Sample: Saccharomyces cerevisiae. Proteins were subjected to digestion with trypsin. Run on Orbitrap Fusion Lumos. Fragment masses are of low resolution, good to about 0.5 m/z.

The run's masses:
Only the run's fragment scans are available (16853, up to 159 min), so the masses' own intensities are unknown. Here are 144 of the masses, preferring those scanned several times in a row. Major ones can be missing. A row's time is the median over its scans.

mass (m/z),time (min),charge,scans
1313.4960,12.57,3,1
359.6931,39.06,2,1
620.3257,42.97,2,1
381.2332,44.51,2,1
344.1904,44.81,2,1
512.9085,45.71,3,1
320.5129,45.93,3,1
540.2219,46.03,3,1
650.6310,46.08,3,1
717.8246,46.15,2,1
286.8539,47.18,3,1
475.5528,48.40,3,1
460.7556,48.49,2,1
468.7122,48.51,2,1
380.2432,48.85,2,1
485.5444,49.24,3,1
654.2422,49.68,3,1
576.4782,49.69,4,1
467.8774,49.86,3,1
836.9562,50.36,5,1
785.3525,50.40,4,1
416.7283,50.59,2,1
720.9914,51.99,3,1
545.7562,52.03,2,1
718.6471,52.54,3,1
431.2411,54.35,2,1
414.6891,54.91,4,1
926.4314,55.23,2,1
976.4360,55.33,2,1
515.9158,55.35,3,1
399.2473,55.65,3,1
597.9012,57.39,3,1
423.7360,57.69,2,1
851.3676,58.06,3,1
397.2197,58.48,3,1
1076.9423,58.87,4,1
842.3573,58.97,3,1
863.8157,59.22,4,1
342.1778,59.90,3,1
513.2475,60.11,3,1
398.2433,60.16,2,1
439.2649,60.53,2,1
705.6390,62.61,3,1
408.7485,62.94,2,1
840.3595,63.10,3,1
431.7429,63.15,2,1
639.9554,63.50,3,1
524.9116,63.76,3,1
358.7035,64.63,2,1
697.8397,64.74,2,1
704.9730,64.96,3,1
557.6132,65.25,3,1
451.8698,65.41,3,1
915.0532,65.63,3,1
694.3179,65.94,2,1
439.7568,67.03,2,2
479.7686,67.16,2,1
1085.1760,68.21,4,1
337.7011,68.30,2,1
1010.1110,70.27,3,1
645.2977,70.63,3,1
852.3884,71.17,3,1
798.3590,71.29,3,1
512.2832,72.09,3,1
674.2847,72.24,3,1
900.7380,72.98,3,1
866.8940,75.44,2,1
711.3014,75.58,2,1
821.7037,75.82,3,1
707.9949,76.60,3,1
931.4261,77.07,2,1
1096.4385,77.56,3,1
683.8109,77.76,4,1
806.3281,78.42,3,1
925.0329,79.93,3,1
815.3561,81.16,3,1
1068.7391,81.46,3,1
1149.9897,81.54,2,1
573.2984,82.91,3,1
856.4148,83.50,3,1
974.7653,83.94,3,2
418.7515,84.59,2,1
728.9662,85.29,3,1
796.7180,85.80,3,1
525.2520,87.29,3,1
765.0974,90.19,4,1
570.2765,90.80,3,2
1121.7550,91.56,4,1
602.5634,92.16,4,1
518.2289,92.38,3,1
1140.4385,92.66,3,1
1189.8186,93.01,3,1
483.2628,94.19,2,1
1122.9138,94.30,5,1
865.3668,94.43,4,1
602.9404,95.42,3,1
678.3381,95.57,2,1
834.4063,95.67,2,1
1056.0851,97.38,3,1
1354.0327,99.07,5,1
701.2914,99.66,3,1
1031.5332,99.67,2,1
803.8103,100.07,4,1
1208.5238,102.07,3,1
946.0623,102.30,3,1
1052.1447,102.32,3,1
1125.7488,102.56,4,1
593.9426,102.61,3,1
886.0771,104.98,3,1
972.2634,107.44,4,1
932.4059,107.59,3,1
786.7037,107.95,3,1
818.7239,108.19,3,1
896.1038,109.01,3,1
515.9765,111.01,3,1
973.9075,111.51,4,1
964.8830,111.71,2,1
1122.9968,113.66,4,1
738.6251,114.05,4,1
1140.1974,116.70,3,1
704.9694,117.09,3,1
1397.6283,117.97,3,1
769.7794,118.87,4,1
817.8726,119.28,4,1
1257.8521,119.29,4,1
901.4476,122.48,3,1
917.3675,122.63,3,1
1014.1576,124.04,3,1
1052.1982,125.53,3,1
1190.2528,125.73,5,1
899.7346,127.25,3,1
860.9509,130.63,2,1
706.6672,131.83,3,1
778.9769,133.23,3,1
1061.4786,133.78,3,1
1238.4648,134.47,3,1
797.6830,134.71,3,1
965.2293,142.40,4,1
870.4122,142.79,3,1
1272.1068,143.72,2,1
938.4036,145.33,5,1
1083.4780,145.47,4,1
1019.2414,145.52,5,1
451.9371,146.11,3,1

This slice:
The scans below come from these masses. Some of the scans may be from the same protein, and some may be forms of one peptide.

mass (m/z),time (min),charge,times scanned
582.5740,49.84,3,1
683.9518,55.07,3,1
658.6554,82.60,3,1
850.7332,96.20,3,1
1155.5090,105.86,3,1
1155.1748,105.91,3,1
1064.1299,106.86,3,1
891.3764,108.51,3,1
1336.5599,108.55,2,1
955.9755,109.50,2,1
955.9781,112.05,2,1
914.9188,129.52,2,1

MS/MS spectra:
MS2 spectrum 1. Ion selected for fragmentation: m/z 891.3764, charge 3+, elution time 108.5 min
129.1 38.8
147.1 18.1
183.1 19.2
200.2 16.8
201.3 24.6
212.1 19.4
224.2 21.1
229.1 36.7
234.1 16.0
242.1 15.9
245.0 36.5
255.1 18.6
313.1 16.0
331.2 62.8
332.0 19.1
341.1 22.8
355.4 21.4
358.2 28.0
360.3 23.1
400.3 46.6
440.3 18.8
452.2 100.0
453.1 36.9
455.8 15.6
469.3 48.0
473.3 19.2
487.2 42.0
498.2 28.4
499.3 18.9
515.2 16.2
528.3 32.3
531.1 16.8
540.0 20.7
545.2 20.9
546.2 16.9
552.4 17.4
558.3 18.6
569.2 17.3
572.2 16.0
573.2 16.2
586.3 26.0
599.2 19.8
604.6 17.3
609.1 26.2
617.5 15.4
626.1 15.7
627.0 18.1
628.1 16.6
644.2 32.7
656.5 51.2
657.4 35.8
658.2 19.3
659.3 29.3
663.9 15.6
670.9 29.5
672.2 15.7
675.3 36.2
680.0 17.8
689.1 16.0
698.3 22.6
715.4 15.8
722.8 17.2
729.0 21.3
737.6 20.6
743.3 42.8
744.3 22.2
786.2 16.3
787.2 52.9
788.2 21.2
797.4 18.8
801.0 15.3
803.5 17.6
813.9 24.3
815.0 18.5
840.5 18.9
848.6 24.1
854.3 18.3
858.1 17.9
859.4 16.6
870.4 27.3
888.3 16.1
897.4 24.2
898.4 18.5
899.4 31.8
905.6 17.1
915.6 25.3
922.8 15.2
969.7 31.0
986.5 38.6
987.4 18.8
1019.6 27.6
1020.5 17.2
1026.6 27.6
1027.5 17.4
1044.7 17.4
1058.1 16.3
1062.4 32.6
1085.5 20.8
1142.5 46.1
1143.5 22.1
Top hit: VEEDGNVADEDDEIGVAQMASS[+79.9663]PSK
Posterior probability: 0.98
Annotated peaks: [(129.1, "y1-H2O"), (147.1, "y1"), (229.1, "b2"), (234.1, "y2"), (331.2, "y3"), (358.2, "b3"), (400.3, "y4-H3PO4"), (473.3, "b4"), (487.2, "y5-H3PO4"), (498.2, "y4"), (558.3, "y6-H3PO4"), (644.2, "b6"), (656.5, "y6"), (743.3, "b7"), (744.3, "b7 13C"), (787.2, "y7"), (788.2, "y7 13C"), (797.4, "b8-NH3"), (897.4, "y8-H2O"), (986.5, "y9"), (987.4, "y9 13C"), (1044.7, "b20++ or y11-H3PO4"), (1085.5, "y10"), (1142.5, "y11"), (1143.5, "y11 13C")]

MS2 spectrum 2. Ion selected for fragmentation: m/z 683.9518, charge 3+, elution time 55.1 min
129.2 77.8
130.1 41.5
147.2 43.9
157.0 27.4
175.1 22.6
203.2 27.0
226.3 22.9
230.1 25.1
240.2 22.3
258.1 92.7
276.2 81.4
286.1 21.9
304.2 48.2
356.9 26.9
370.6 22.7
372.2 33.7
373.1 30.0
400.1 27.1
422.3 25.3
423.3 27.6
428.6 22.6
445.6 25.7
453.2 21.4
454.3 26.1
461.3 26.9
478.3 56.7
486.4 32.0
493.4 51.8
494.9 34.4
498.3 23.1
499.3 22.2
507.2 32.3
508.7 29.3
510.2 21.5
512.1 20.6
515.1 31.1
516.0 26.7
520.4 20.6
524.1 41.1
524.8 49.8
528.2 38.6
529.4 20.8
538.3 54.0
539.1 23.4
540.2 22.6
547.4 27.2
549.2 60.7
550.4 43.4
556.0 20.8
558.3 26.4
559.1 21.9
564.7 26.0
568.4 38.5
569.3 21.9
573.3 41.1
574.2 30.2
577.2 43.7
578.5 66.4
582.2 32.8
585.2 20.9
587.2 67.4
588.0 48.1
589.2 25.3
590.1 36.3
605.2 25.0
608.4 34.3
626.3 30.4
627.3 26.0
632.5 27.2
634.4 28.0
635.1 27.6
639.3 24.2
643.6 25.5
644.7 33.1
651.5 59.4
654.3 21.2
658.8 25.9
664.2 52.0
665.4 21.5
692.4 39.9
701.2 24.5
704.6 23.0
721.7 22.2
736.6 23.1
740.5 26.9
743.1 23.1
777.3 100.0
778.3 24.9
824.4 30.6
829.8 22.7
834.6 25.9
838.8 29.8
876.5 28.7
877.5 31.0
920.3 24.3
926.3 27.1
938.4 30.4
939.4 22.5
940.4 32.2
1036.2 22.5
Top hit: SDTAGHDS[+79.9663]ANHVIDASDEK via the M+1 peak
Posterior probability: 0.90
Could also be: SDT[+79.9663]AGHDSANHVIDASDEK via the M+1 peak (confidence 0.05)
The fragments leave the site open.
Annotated peaks under the best match: [(129.2, "y1-H2O"), (147.2, "y1"), (175.1, "a2"), (203.2, "b2"), (276.2, "y2"), (286.1, "b3-H2O"), (304.2, "b3"), (478.3, "y4"), (507.2, "y9++"), (524.8, "b15+++"), (538.3, "b11-H3PO4++"), (549.2, "y5"), (587.2, "b11++"), (664.2, "y6"), (665.4, "y6 13C"), (777.3, "y7"), (778.3, "y7 13C"), (829.8, "b16++"), (876.5, "y8")]

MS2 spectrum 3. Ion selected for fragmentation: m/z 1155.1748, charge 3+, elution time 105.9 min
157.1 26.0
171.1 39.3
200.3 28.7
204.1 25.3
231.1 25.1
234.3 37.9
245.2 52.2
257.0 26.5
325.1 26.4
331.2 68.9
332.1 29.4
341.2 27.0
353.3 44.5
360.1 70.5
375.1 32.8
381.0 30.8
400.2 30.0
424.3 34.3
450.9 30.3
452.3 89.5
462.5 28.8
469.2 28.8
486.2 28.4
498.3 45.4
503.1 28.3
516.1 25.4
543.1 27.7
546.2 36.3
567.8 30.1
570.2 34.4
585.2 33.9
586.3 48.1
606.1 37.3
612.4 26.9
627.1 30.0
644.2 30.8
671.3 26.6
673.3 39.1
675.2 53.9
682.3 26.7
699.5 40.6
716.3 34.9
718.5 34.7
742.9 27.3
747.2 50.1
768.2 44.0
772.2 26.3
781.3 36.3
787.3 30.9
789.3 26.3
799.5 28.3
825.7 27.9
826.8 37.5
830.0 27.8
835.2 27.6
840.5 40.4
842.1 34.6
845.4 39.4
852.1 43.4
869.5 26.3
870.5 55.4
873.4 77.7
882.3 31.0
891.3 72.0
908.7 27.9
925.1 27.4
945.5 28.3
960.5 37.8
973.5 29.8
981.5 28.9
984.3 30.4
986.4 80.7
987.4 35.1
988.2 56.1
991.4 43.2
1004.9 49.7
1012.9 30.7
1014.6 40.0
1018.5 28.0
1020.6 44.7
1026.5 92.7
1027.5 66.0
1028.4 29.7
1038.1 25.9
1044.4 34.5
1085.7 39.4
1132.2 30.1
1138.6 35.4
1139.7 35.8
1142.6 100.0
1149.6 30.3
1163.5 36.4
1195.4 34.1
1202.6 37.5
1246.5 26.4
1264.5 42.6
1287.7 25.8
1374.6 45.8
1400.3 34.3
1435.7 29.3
Against scan 1, the neutral mass is about 791.40 Da heavier. The peaks in common include that scan's y2, y3, y4, y7, y9, y10 and y11. Moved by the same mass: scan 1's b2 to 1020.6 (b10 here), b4 to 1264.5 (b12 here), b6 to 1435.7 (b14 here).
Top hit: LGTSSMSKVEEDGNVADEDDEIGVAQMASS[+79.9663]PSK
Posterior probability: 0.95
Annotated peaks: [(171.1, "b2"), (234.3, "y2"), (331.2, "y3"), (341.2, "b4-H2O"), (400.2, "y4-H3PO4"), (498.3, "y4"), (543.1, "y10++"), (585.2, "y5"), (718.5, "b14++"), (787.3, "y7"), (891.3, "b9"), (986.4, "y9"), (987.4, "y9 13C"), (1020.6, "b10"), (1044.4, "y11-H3PO4"), (1085.7, "y10"), (1142.6, "y11"), (1246.5, "b12-H2O"), (1264.5, "b12"), (1435.7, "b14")]

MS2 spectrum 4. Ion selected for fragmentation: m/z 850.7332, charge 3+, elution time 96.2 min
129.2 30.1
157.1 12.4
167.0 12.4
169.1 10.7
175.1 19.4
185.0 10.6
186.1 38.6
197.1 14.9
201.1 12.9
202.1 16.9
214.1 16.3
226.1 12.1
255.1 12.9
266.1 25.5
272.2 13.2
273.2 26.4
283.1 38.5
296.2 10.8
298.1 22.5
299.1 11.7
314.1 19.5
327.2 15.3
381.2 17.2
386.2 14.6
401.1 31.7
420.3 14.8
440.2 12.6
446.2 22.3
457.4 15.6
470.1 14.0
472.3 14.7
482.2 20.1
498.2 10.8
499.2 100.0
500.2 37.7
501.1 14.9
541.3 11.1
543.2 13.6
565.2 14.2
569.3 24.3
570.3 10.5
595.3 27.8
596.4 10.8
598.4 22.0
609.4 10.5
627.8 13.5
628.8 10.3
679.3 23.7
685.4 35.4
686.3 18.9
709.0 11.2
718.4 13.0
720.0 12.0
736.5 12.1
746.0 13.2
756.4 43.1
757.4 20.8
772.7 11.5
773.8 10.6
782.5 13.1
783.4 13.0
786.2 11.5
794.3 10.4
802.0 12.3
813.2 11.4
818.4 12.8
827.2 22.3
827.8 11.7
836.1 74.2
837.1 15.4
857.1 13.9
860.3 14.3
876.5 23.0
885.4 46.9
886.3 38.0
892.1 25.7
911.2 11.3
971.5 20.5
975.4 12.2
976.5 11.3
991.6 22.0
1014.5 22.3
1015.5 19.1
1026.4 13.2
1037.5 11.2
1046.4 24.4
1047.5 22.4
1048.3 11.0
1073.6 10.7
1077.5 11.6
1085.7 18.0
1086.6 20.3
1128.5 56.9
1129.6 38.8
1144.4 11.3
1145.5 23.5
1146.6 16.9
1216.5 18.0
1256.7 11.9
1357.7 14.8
Top hit: NVS[+79.9663]PMGDVPTDTKNEEASVPINR
Posterior probability: 0.99
Annotated peaks: [(157.1, "y1-H2O"), (175.1, "y1"), (186.1, "a2"), (197.1, "b2-NH3"), (214.1, "b2"), (283.1, "b3-H3PO4"), (482.2, "y4-NH3"), (499.2, "y4"), (500.2, "y4 13C"), (598.4, "y5"), (679.3, "y12++"), (685.4, "y6"), (686.3, "y6 13C"), (720.0, "b14-H3PO4++"), (756.4, "y7"), (757.4, "y7 13C"), (836.1, "y15++"), (885.4, "y8"), (971.5, "y18++"), (1014.5, "y9"), (1026.4, "b19++"), (1037.5, "y19++"), (1085.7, "y20++"), (1128.5, "y10"), (1129.6, "y10 13C"), (1256.7, "y11"), (1357.7, "y12")]

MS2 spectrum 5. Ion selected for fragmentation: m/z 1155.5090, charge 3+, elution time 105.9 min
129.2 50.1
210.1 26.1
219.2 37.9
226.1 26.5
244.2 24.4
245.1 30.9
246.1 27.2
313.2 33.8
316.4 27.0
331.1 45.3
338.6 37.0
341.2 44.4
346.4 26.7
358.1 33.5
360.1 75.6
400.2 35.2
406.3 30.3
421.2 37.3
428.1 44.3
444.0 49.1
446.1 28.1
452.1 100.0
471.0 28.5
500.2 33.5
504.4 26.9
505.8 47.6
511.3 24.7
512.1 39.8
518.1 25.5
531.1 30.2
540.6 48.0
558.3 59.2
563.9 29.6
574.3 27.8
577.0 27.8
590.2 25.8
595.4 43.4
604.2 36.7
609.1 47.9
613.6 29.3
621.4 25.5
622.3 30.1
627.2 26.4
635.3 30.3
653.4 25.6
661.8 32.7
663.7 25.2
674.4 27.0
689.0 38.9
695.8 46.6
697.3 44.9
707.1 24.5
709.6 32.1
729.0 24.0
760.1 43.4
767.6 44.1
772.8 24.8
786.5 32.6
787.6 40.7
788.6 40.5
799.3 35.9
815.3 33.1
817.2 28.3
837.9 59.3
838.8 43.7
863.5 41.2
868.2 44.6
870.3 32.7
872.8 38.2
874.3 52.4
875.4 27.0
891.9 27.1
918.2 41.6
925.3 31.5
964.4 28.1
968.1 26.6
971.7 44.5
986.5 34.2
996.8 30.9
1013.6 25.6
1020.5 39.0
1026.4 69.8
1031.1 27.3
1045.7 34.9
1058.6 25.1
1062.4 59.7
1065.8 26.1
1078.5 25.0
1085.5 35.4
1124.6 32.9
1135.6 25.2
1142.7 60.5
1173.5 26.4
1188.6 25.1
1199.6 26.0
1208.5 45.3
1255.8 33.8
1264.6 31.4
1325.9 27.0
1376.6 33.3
Top hit: LGTSSMSKVEEDGNVADEDDEIGVAQMASS[+79.9663]PSK via the M+1 peak
Posterior probability: 0.90
Could also be: LGTSSMSKVEEDGNVADEDDEIGVAQMAS[+79.9663]SPSK via the M+1 peak (confidence 0.10)
The fragments leave the site open.
Annotated peaks under the best match: [(244.2, "a3 or y5-H3PO4++"), (331.1, "y3"), (400.2, "y4-H3PO4"), (446.1, "b5 or b9++"), (558.3, "y6-H3PO4"), (872.8, "y16++"), (925.3, "b18++"), (986.5, "y9"), (1020.5, "b10"), (1085.5, "y10"), (1142.7, "y11"), (1173.5, "y23-H3PO4++"), (1255.8, "y12"), (1264.6, "b12")]

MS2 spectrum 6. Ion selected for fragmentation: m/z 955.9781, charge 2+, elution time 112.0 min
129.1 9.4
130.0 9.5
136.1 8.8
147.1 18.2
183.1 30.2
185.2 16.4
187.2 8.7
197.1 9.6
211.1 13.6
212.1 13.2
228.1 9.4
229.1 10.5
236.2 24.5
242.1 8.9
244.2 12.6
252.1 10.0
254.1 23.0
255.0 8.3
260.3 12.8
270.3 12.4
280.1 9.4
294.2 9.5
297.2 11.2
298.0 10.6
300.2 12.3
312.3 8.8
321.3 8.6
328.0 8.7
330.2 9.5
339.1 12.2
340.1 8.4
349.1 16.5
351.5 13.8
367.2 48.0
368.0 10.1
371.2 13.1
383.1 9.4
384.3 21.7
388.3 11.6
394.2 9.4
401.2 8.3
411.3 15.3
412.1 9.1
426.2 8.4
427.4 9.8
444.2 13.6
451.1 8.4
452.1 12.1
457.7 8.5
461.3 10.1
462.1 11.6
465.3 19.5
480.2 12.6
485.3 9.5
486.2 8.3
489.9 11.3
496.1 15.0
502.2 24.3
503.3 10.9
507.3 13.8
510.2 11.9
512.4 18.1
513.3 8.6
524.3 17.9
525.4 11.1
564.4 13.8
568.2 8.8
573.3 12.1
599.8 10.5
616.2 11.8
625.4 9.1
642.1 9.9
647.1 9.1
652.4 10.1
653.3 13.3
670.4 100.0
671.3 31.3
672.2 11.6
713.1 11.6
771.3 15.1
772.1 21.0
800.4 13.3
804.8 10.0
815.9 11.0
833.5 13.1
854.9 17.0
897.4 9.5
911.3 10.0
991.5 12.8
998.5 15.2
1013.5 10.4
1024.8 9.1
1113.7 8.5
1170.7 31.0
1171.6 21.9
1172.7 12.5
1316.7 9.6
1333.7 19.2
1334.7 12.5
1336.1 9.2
Top hit: IPSS[+79.9663]IYGDNLTPANQIK
Posterior probability: 0.60
Could also be: IPS[+79.9663]SIYGDNLTPANQIK (confidence 0.35)
The fragments leave the site open.
Annotated peaks under the best match: [(129.1, "y1-H2O"), (130.0, "y1-NH3"), (136.1, "Y immonium"), (147.1, "y1"), (183.1, "a2"), (211.1, "b2"), (242.1, "y2-H2O"), (260.3, "y2"), (270.3, "a3"), (280.1, "b3-H2O"), (367.2, "b4-H3PO4"), (368.0, "b4-H3PO4 13C"), (388.3, "y3"), (465.3, "b4"), (480.2, "b5-H3PO4"), (485.3, "y4-NH3"), (502.2, "y4"), (503.3, "y4 13C"), (573.3, "y5"), (652.4, "y6-H2O"), (670.4, "y6"), (671.3, "y6 13C"), (771.3, "y7"), (998.5, "y9"), (1113.7, "y10"), (1170.7, "y11"), (1171.6, "y11 13C"), (1333.7, "y12"), (1334.7, "y12 13C")]

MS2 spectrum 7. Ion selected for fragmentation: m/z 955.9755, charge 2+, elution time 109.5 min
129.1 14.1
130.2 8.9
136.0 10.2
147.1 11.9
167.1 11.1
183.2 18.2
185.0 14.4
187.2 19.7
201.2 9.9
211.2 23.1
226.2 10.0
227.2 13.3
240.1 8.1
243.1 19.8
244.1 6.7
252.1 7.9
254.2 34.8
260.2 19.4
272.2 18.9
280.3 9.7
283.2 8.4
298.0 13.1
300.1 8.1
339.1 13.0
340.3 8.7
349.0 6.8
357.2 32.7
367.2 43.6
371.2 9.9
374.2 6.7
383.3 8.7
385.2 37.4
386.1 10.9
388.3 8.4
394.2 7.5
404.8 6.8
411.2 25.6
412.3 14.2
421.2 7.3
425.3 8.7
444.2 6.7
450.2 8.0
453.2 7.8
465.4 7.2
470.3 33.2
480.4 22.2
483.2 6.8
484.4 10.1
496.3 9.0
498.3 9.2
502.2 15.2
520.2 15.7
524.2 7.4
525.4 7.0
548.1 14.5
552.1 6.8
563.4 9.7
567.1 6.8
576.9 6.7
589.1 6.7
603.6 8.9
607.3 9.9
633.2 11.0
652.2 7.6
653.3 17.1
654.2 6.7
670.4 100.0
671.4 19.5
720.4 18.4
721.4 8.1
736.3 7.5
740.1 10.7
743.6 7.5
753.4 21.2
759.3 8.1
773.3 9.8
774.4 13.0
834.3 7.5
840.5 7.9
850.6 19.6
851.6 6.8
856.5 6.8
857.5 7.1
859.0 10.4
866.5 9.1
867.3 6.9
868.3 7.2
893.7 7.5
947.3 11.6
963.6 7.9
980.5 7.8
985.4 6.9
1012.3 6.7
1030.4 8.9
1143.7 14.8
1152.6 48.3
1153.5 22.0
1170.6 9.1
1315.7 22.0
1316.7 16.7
Top hit: IPSSIYGDNLT[+79.9663]PANQIK
Posterior probability: 0.99
Annotated peaks: [(129.1, "y1-H2O"), (136.0, "Y immonium"), (147.1, "y1"), (183.2, "a2"), (211.2, "b2"), (260.2, "y2"), (280.3, "b3-H2O"), (298.0, "b3"), (357.2, "a4"), (367.2, "b4-H2O"), (371.2, "y3-NH3"), (385.2, "b4"), (386.1, "b4 13C"), (388.3, "y3"), (470.3, "a5"), (498.3, "b5"), (502.2, "y4"), (576.9, "y11-H3PO4++"), (670.4, "y6"), (671.4, "y6 13C"), (753.4, "y7-H3PO4"), (834.3, "y7-NH3"), (866.5, "y8-H3PO4"), (980.5, "y9-H3PO4"), (1152.6, "y11-H3PO4"), (1153.5, "y11-H3PO4 13C"), (1315.7, "y12-H3PO4"), (1316.7, "y12-H3PO4 13C")]

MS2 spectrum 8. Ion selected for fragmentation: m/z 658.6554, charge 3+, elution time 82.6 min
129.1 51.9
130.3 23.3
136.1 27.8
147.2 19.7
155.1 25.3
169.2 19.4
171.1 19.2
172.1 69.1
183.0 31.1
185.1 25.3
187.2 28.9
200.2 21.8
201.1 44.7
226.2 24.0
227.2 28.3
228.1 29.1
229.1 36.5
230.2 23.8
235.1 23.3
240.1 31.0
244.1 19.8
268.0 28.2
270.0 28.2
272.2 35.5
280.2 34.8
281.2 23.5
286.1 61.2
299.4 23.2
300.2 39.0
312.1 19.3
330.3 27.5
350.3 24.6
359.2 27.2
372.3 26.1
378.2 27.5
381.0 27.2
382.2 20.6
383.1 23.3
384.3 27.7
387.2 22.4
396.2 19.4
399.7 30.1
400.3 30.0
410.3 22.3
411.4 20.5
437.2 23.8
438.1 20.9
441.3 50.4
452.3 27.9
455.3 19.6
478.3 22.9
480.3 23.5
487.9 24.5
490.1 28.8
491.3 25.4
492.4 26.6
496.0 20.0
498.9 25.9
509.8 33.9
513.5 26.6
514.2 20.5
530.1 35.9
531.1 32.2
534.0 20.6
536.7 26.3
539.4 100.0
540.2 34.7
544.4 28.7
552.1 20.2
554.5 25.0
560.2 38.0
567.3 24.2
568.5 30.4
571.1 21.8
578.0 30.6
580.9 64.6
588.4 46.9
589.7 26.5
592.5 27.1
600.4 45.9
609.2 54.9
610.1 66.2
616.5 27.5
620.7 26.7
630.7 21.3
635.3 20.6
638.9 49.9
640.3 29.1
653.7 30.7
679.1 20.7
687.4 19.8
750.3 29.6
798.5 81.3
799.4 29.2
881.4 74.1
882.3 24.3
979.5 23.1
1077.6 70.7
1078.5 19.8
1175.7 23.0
Top hit: NGNLDLATPVT[+79.9663]PTSHQTK
Posterior probability: 0.99
Annotated peaks: [(129.1, "y1-H2O"), (147.2, "y1"), (155.1, "b2-NH3"), (172.1, "b2"), (286.1, "b3"), (359.2, "y3-NH3"), (514.2, "b5"), (588.4, "y10++ or b12-H3PO4++"), (600.4, "y5"), (638.9, "y11++ or b13-H3PO4++"), (798.5, "y7"), (979.5, "y8"), (1175.7, "y10 or b12-H3PO4")]

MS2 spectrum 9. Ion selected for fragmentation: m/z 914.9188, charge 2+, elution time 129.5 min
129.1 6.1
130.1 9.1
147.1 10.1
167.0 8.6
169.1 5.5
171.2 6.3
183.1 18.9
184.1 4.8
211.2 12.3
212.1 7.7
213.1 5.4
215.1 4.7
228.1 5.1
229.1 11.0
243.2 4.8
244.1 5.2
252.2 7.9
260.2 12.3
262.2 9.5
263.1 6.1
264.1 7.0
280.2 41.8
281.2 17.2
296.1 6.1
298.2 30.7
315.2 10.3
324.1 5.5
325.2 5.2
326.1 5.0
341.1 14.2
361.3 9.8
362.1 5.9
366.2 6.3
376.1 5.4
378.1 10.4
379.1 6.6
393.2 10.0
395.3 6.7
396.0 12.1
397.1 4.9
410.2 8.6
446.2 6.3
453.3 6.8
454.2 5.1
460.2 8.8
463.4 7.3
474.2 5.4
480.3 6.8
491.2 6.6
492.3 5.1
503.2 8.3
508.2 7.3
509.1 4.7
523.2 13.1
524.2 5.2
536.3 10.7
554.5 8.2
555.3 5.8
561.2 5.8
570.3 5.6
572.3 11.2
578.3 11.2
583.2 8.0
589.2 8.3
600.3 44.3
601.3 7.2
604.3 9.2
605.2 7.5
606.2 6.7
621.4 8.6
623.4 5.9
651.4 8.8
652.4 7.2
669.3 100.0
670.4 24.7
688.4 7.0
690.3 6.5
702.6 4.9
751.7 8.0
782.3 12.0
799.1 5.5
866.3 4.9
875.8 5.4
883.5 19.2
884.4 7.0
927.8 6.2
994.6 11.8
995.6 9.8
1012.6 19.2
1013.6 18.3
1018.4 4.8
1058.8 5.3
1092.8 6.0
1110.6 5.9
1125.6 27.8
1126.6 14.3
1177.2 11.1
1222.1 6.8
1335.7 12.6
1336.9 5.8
Top hit: NNS[+79.9663]PILETLPS[+79.9663]NEIK
Posterior probability: 0.98
Annotated peaks: [(129.1, "y1-H2O"), (130.1, "y1-NH3"), (147.1, "y1"), (211.2, "b2-H2O"), (229.1, "b2"), (243.2, "y2-NH3"), (260.2, "y2"), (298.2, "b3-H3PO4"), (378.1, "b3-H2O"), (395.3, "b4-H3PO4"), (396.0, "b3"), (503.2, "y4"), (508.2, "b5-H3PO4"), (572.3, "y5-H3PO4"), (578.3, "a5"), (589.2, "b5-NH3"), (621.4, "b6-H3PO4"), (669.3, "y6-H3PO4"), (782.3, "y7-H3PO4"), (883.5, "y8-H3PO4"), (884.4, "y8-H3PO4 13C"), (1012.6, "y9-H3PO4"), (1110.6, "y9"), (1125.6, "y10-H3PO4"), (1126.6, "y10-H3PO4 13C"), (1335.7, "y12-H3PO4"), (1336.9, "y12-H3PO4 13C")]

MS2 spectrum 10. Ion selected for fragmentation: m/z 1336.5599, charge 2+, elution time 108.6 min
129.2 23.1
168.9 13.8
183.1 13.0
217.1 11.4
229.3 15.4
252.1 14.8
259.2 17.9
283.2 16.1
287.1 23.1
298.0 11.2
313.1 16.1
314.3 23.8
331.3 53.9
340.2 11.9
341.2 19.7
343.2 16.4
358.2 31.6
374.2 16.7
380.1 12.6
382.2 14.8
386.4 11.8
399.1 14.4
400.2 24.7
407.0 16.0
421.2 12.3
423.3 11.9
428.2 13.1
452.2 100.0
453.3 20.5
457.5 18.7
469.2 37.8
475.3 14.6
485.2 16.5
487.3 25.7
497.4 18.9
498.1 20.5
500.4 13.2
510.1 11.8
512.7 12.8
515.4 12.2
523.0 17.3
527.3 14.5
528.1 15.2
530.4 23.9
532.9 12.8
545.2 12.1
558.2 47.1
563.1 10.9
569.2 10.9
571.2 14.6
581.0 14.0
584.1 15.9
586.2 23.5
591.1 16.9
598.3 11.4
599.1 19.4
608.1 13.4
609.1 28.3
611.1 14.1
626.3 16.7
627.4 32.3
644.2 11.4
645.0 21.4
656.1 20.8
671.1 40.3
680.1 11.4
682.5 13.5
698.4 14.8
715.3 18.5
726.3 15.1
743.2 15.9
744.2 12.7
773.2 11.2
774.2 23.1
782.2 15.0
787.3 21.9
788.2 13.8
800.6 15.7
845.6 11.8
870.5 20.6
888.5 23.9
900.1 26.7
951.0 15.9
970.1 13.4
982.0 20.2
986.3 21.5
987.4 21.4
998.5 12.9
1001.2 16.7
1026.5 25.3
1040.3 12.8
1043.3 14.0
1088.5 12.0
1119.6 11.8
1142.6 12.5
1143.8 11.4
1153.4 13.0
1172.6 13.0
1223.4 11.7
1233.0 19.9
Same neutral mass as scan 1, at another charge and at about the same time. Recurring here: scan 1's b3, b6, b7, y3, y4, y7, y9 and y11.
Top hit: VEEDGNVADEDDEIGVAQMASS[+79.9663]PSK
Posterior probability: 0.98
Annotated peaks: [(129.2, "y1-H2O"), (229.3, "b2"), (331.3, "y3"), (340.2, "b3-H2O"), (358.2, "b3"), (400.2, "y4-H3PO4"), (487.3, "y5-H3PO4"), (498.1, "y4"), (530.4, "b5"), (558.2, "y6-H3PO4"), (626.3, "b6-H2O"), (627.4, "b6-NH3"), (644.2, "b6"), (715.3, "a7"), (726.3, "b7-NH3"), (743.2, "b7"), (787.3, "y7"), (788.2, "y7 13C"), (888.5, "y9-H3PO4"), (986.3, "y9"), (1142.6, "y11")]

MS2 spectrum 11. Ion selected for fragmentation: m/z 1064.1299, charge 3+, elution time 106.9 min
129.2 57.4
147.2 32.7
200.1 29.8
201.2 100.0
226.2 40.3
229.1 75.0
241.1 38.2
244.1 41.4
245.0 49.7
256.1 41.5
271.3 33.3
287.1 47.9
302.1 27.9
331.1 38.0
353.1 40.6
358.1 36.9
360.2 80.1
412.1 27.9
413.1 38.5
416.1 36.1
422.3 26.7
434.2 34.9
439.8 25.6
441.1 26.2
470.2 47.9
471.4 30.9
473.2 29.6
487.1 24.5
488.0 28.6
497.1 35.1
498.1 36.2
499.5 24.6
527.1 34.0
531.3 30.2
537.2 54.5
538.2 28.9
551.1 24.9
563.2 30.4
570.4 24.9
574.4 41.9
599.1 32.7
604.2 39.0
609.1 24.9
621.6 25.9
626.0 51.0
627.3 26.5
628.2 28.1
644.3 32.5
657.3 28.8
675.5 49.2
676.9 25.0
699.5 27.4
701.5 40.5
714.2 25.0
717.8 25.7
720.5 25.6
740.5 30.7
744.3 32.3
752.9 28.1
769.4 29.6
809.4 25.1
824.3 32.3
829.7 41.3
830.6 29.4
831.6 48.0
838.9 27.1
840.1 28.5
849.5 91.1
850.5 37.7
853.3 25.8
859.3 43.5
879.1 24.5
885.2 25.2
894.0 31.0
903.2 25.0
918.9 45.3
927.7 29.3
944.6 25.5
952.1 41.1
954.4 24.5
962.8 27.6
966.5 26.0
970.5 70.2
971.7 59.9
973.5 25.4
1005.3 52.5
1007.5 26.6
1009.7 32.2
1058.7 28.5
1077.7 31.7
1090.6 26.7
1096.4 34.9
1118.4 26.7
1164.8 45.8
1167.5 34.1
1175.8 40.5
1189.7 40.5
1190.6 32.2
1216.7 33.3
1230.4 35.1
Against scan 1, the neutral mass is about 518.26 Da heavier. Recurring here: scan 1's b2, b3, b4, b6 and y1. Moved by the same mass: that scan's y3 to 849.5 (y7 here).
Top hit: VEEDGNVADEDDEIGVAQMASS[+79.9663]PSKDQFK
Posterior probability: 0.75
Could also be: VEEDGNVADEDDEIGVAQMASSPS[+79.9663]KDQFK (confidence 0.15); VEEDGNVADEDDEIGVAQMAS[+79.9663]SPSKDQFK (confidence 0.10)
The fragments leave the site open.
Annotated peaks under the best match: [(147.2, "y1"), (201.2, "a2"), (229.1, "b2"), (358.1, "b3"), (422.3, "y3"), (473.2, "b4"), (537.2, "y4"), (644.3, "b6"), (752.9, "y13++"), (849.5, "y7"), (850.5, "y7 13C"), (903.2, "y17-H3PO4++"), (952.1, "y17++"), (1009.7, "y18++")]

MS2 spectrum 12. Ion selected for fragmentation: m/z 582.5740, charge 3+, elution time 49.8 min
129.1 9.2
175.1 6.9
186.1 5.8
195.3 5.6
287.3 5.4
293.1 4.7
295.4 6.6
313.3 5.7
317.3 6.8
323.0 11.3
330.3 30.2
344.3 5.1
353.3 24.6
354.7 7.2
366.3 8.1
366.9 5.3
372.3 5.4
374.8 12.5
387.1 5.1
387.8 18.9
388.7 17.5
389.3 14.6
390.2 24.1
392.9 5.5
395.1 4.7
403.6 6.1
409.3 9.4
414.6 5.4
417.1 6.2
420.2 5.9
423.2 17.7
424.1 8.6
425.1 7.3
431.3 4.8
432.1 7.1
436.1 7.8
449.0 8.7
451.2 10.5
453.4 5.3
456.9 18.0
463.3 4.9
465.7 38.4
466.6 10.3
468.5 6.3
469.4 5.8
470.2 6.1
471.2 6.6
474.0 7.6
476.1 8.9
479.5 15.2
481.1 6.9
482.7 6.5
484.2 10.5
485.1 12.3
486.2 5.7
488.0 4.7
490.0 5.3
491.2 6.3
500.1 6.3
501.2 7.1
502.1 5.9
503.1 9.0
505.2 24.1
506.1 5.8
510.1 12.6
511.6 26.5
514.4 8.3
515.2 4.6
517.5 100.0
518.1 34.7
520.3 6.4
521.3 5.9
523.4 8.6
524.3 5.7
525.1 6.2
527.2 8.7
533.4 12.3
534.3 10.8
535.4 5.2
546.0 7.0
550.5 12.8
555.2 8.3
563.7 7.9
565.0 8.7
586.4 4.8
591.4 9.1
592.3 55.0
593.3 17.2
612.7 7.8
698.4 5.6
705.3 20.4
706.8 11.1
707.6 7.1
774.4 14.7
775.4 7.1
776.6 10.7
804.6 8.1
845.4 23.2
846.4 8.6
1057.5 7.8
Top hit: HGKT[+79.9663]PSDAS[+79.9663]ISDQSR
Posterior probability: 0.45
Could also be: HGKTPS[+79.9663]DAS[+79.9663]ISDQSR (confidence 0.25); HGKTPS[+79.9663]DASIS[+79.9663]DQSR (confidence 0.15); HGKT[+79.9663]PSDASIS[+79.9663]DQSR (confidence 0.10)
The fragments leave the site open.
Annotated peaks under the best match: [(175.1, "y1"), (353.3, "b7-H3PO4++ or y6++"), (387.8, "y7-H3PO4++"), (390.2, "y3"), (423.2, "y8-H3PO4++"), (505.2, "y4"), (506.1, "y4 13C"), (518.1, "y13+++"), (592.3, "y5"), (593.3, "y5 13C"), (705.3, "y6"), (774.4, "y7-H3PO4"), (775.4, "y7-H3PO4 13C"), (776.6, "y13++"), (845.4, "y8-H3PO4"), (846.4, "y8-H3PO4 13C")]

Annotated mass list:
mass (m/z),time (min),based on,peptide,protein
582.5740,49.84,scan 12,HGKT[+79.9663]PSDAS[+79.9663]ISDQSR (site uncertain),KEL1
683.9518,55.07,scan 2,SDTAGHDS[+79.9663]ANHVIDASDEK via the M+1 peak (site uncertain),KEL1
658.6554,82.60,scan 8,NGNLDLATPVT[+79.9663]PTSHQTK,KEL1
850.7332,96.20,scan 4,NVS[+79.9663]PMGDVPTDTKNEEASVPINR,KEL1
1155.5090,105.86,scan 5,LGTSSMSKVEEDGNVADEDDEIGVAQMASS[+79.9663]PSK via the M+1 peak (site uncertain),KEL1
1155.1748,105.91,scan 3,LGTSSMSKVEEDGNVADEDDEIGVAQMASS[+79.9663]PSK,KEL1
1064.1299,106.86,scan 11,VEEDGNVADEDDEIGVAQMASS[+79.9663]PSKDQFK (site uncertain),KEL1
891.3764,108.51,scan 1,VEEDGNVADEDDEIGVAQMASS[+79.9663]PSK,KEL1
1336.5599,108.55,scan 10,VEEDGNVADEDDEIGVAQMASS[+79.9663]PSK,KEL1
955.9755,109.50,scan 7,IPSSIYGDNLT[+79.9663]PANQIK,KEL1
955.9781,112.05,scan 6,IPSS[+79.9663]IYGDNLTPANQIK (site uncertain),KEL1
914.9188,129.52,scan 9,NNS[+79.9663]PILETLPS[+79.9663]NEIK,KEL1

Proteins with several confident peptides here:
- Scans 1, 2, 3, 4, 5, 6, 7, 8, 9, 10, 11 and 12: 9 peptides of Kelch repeat-containing protein 1 (KEL1, P38853). These scans cover residues 15-29, 470-487, 594-625, 660-696 and 727-768 of its 1164 residues.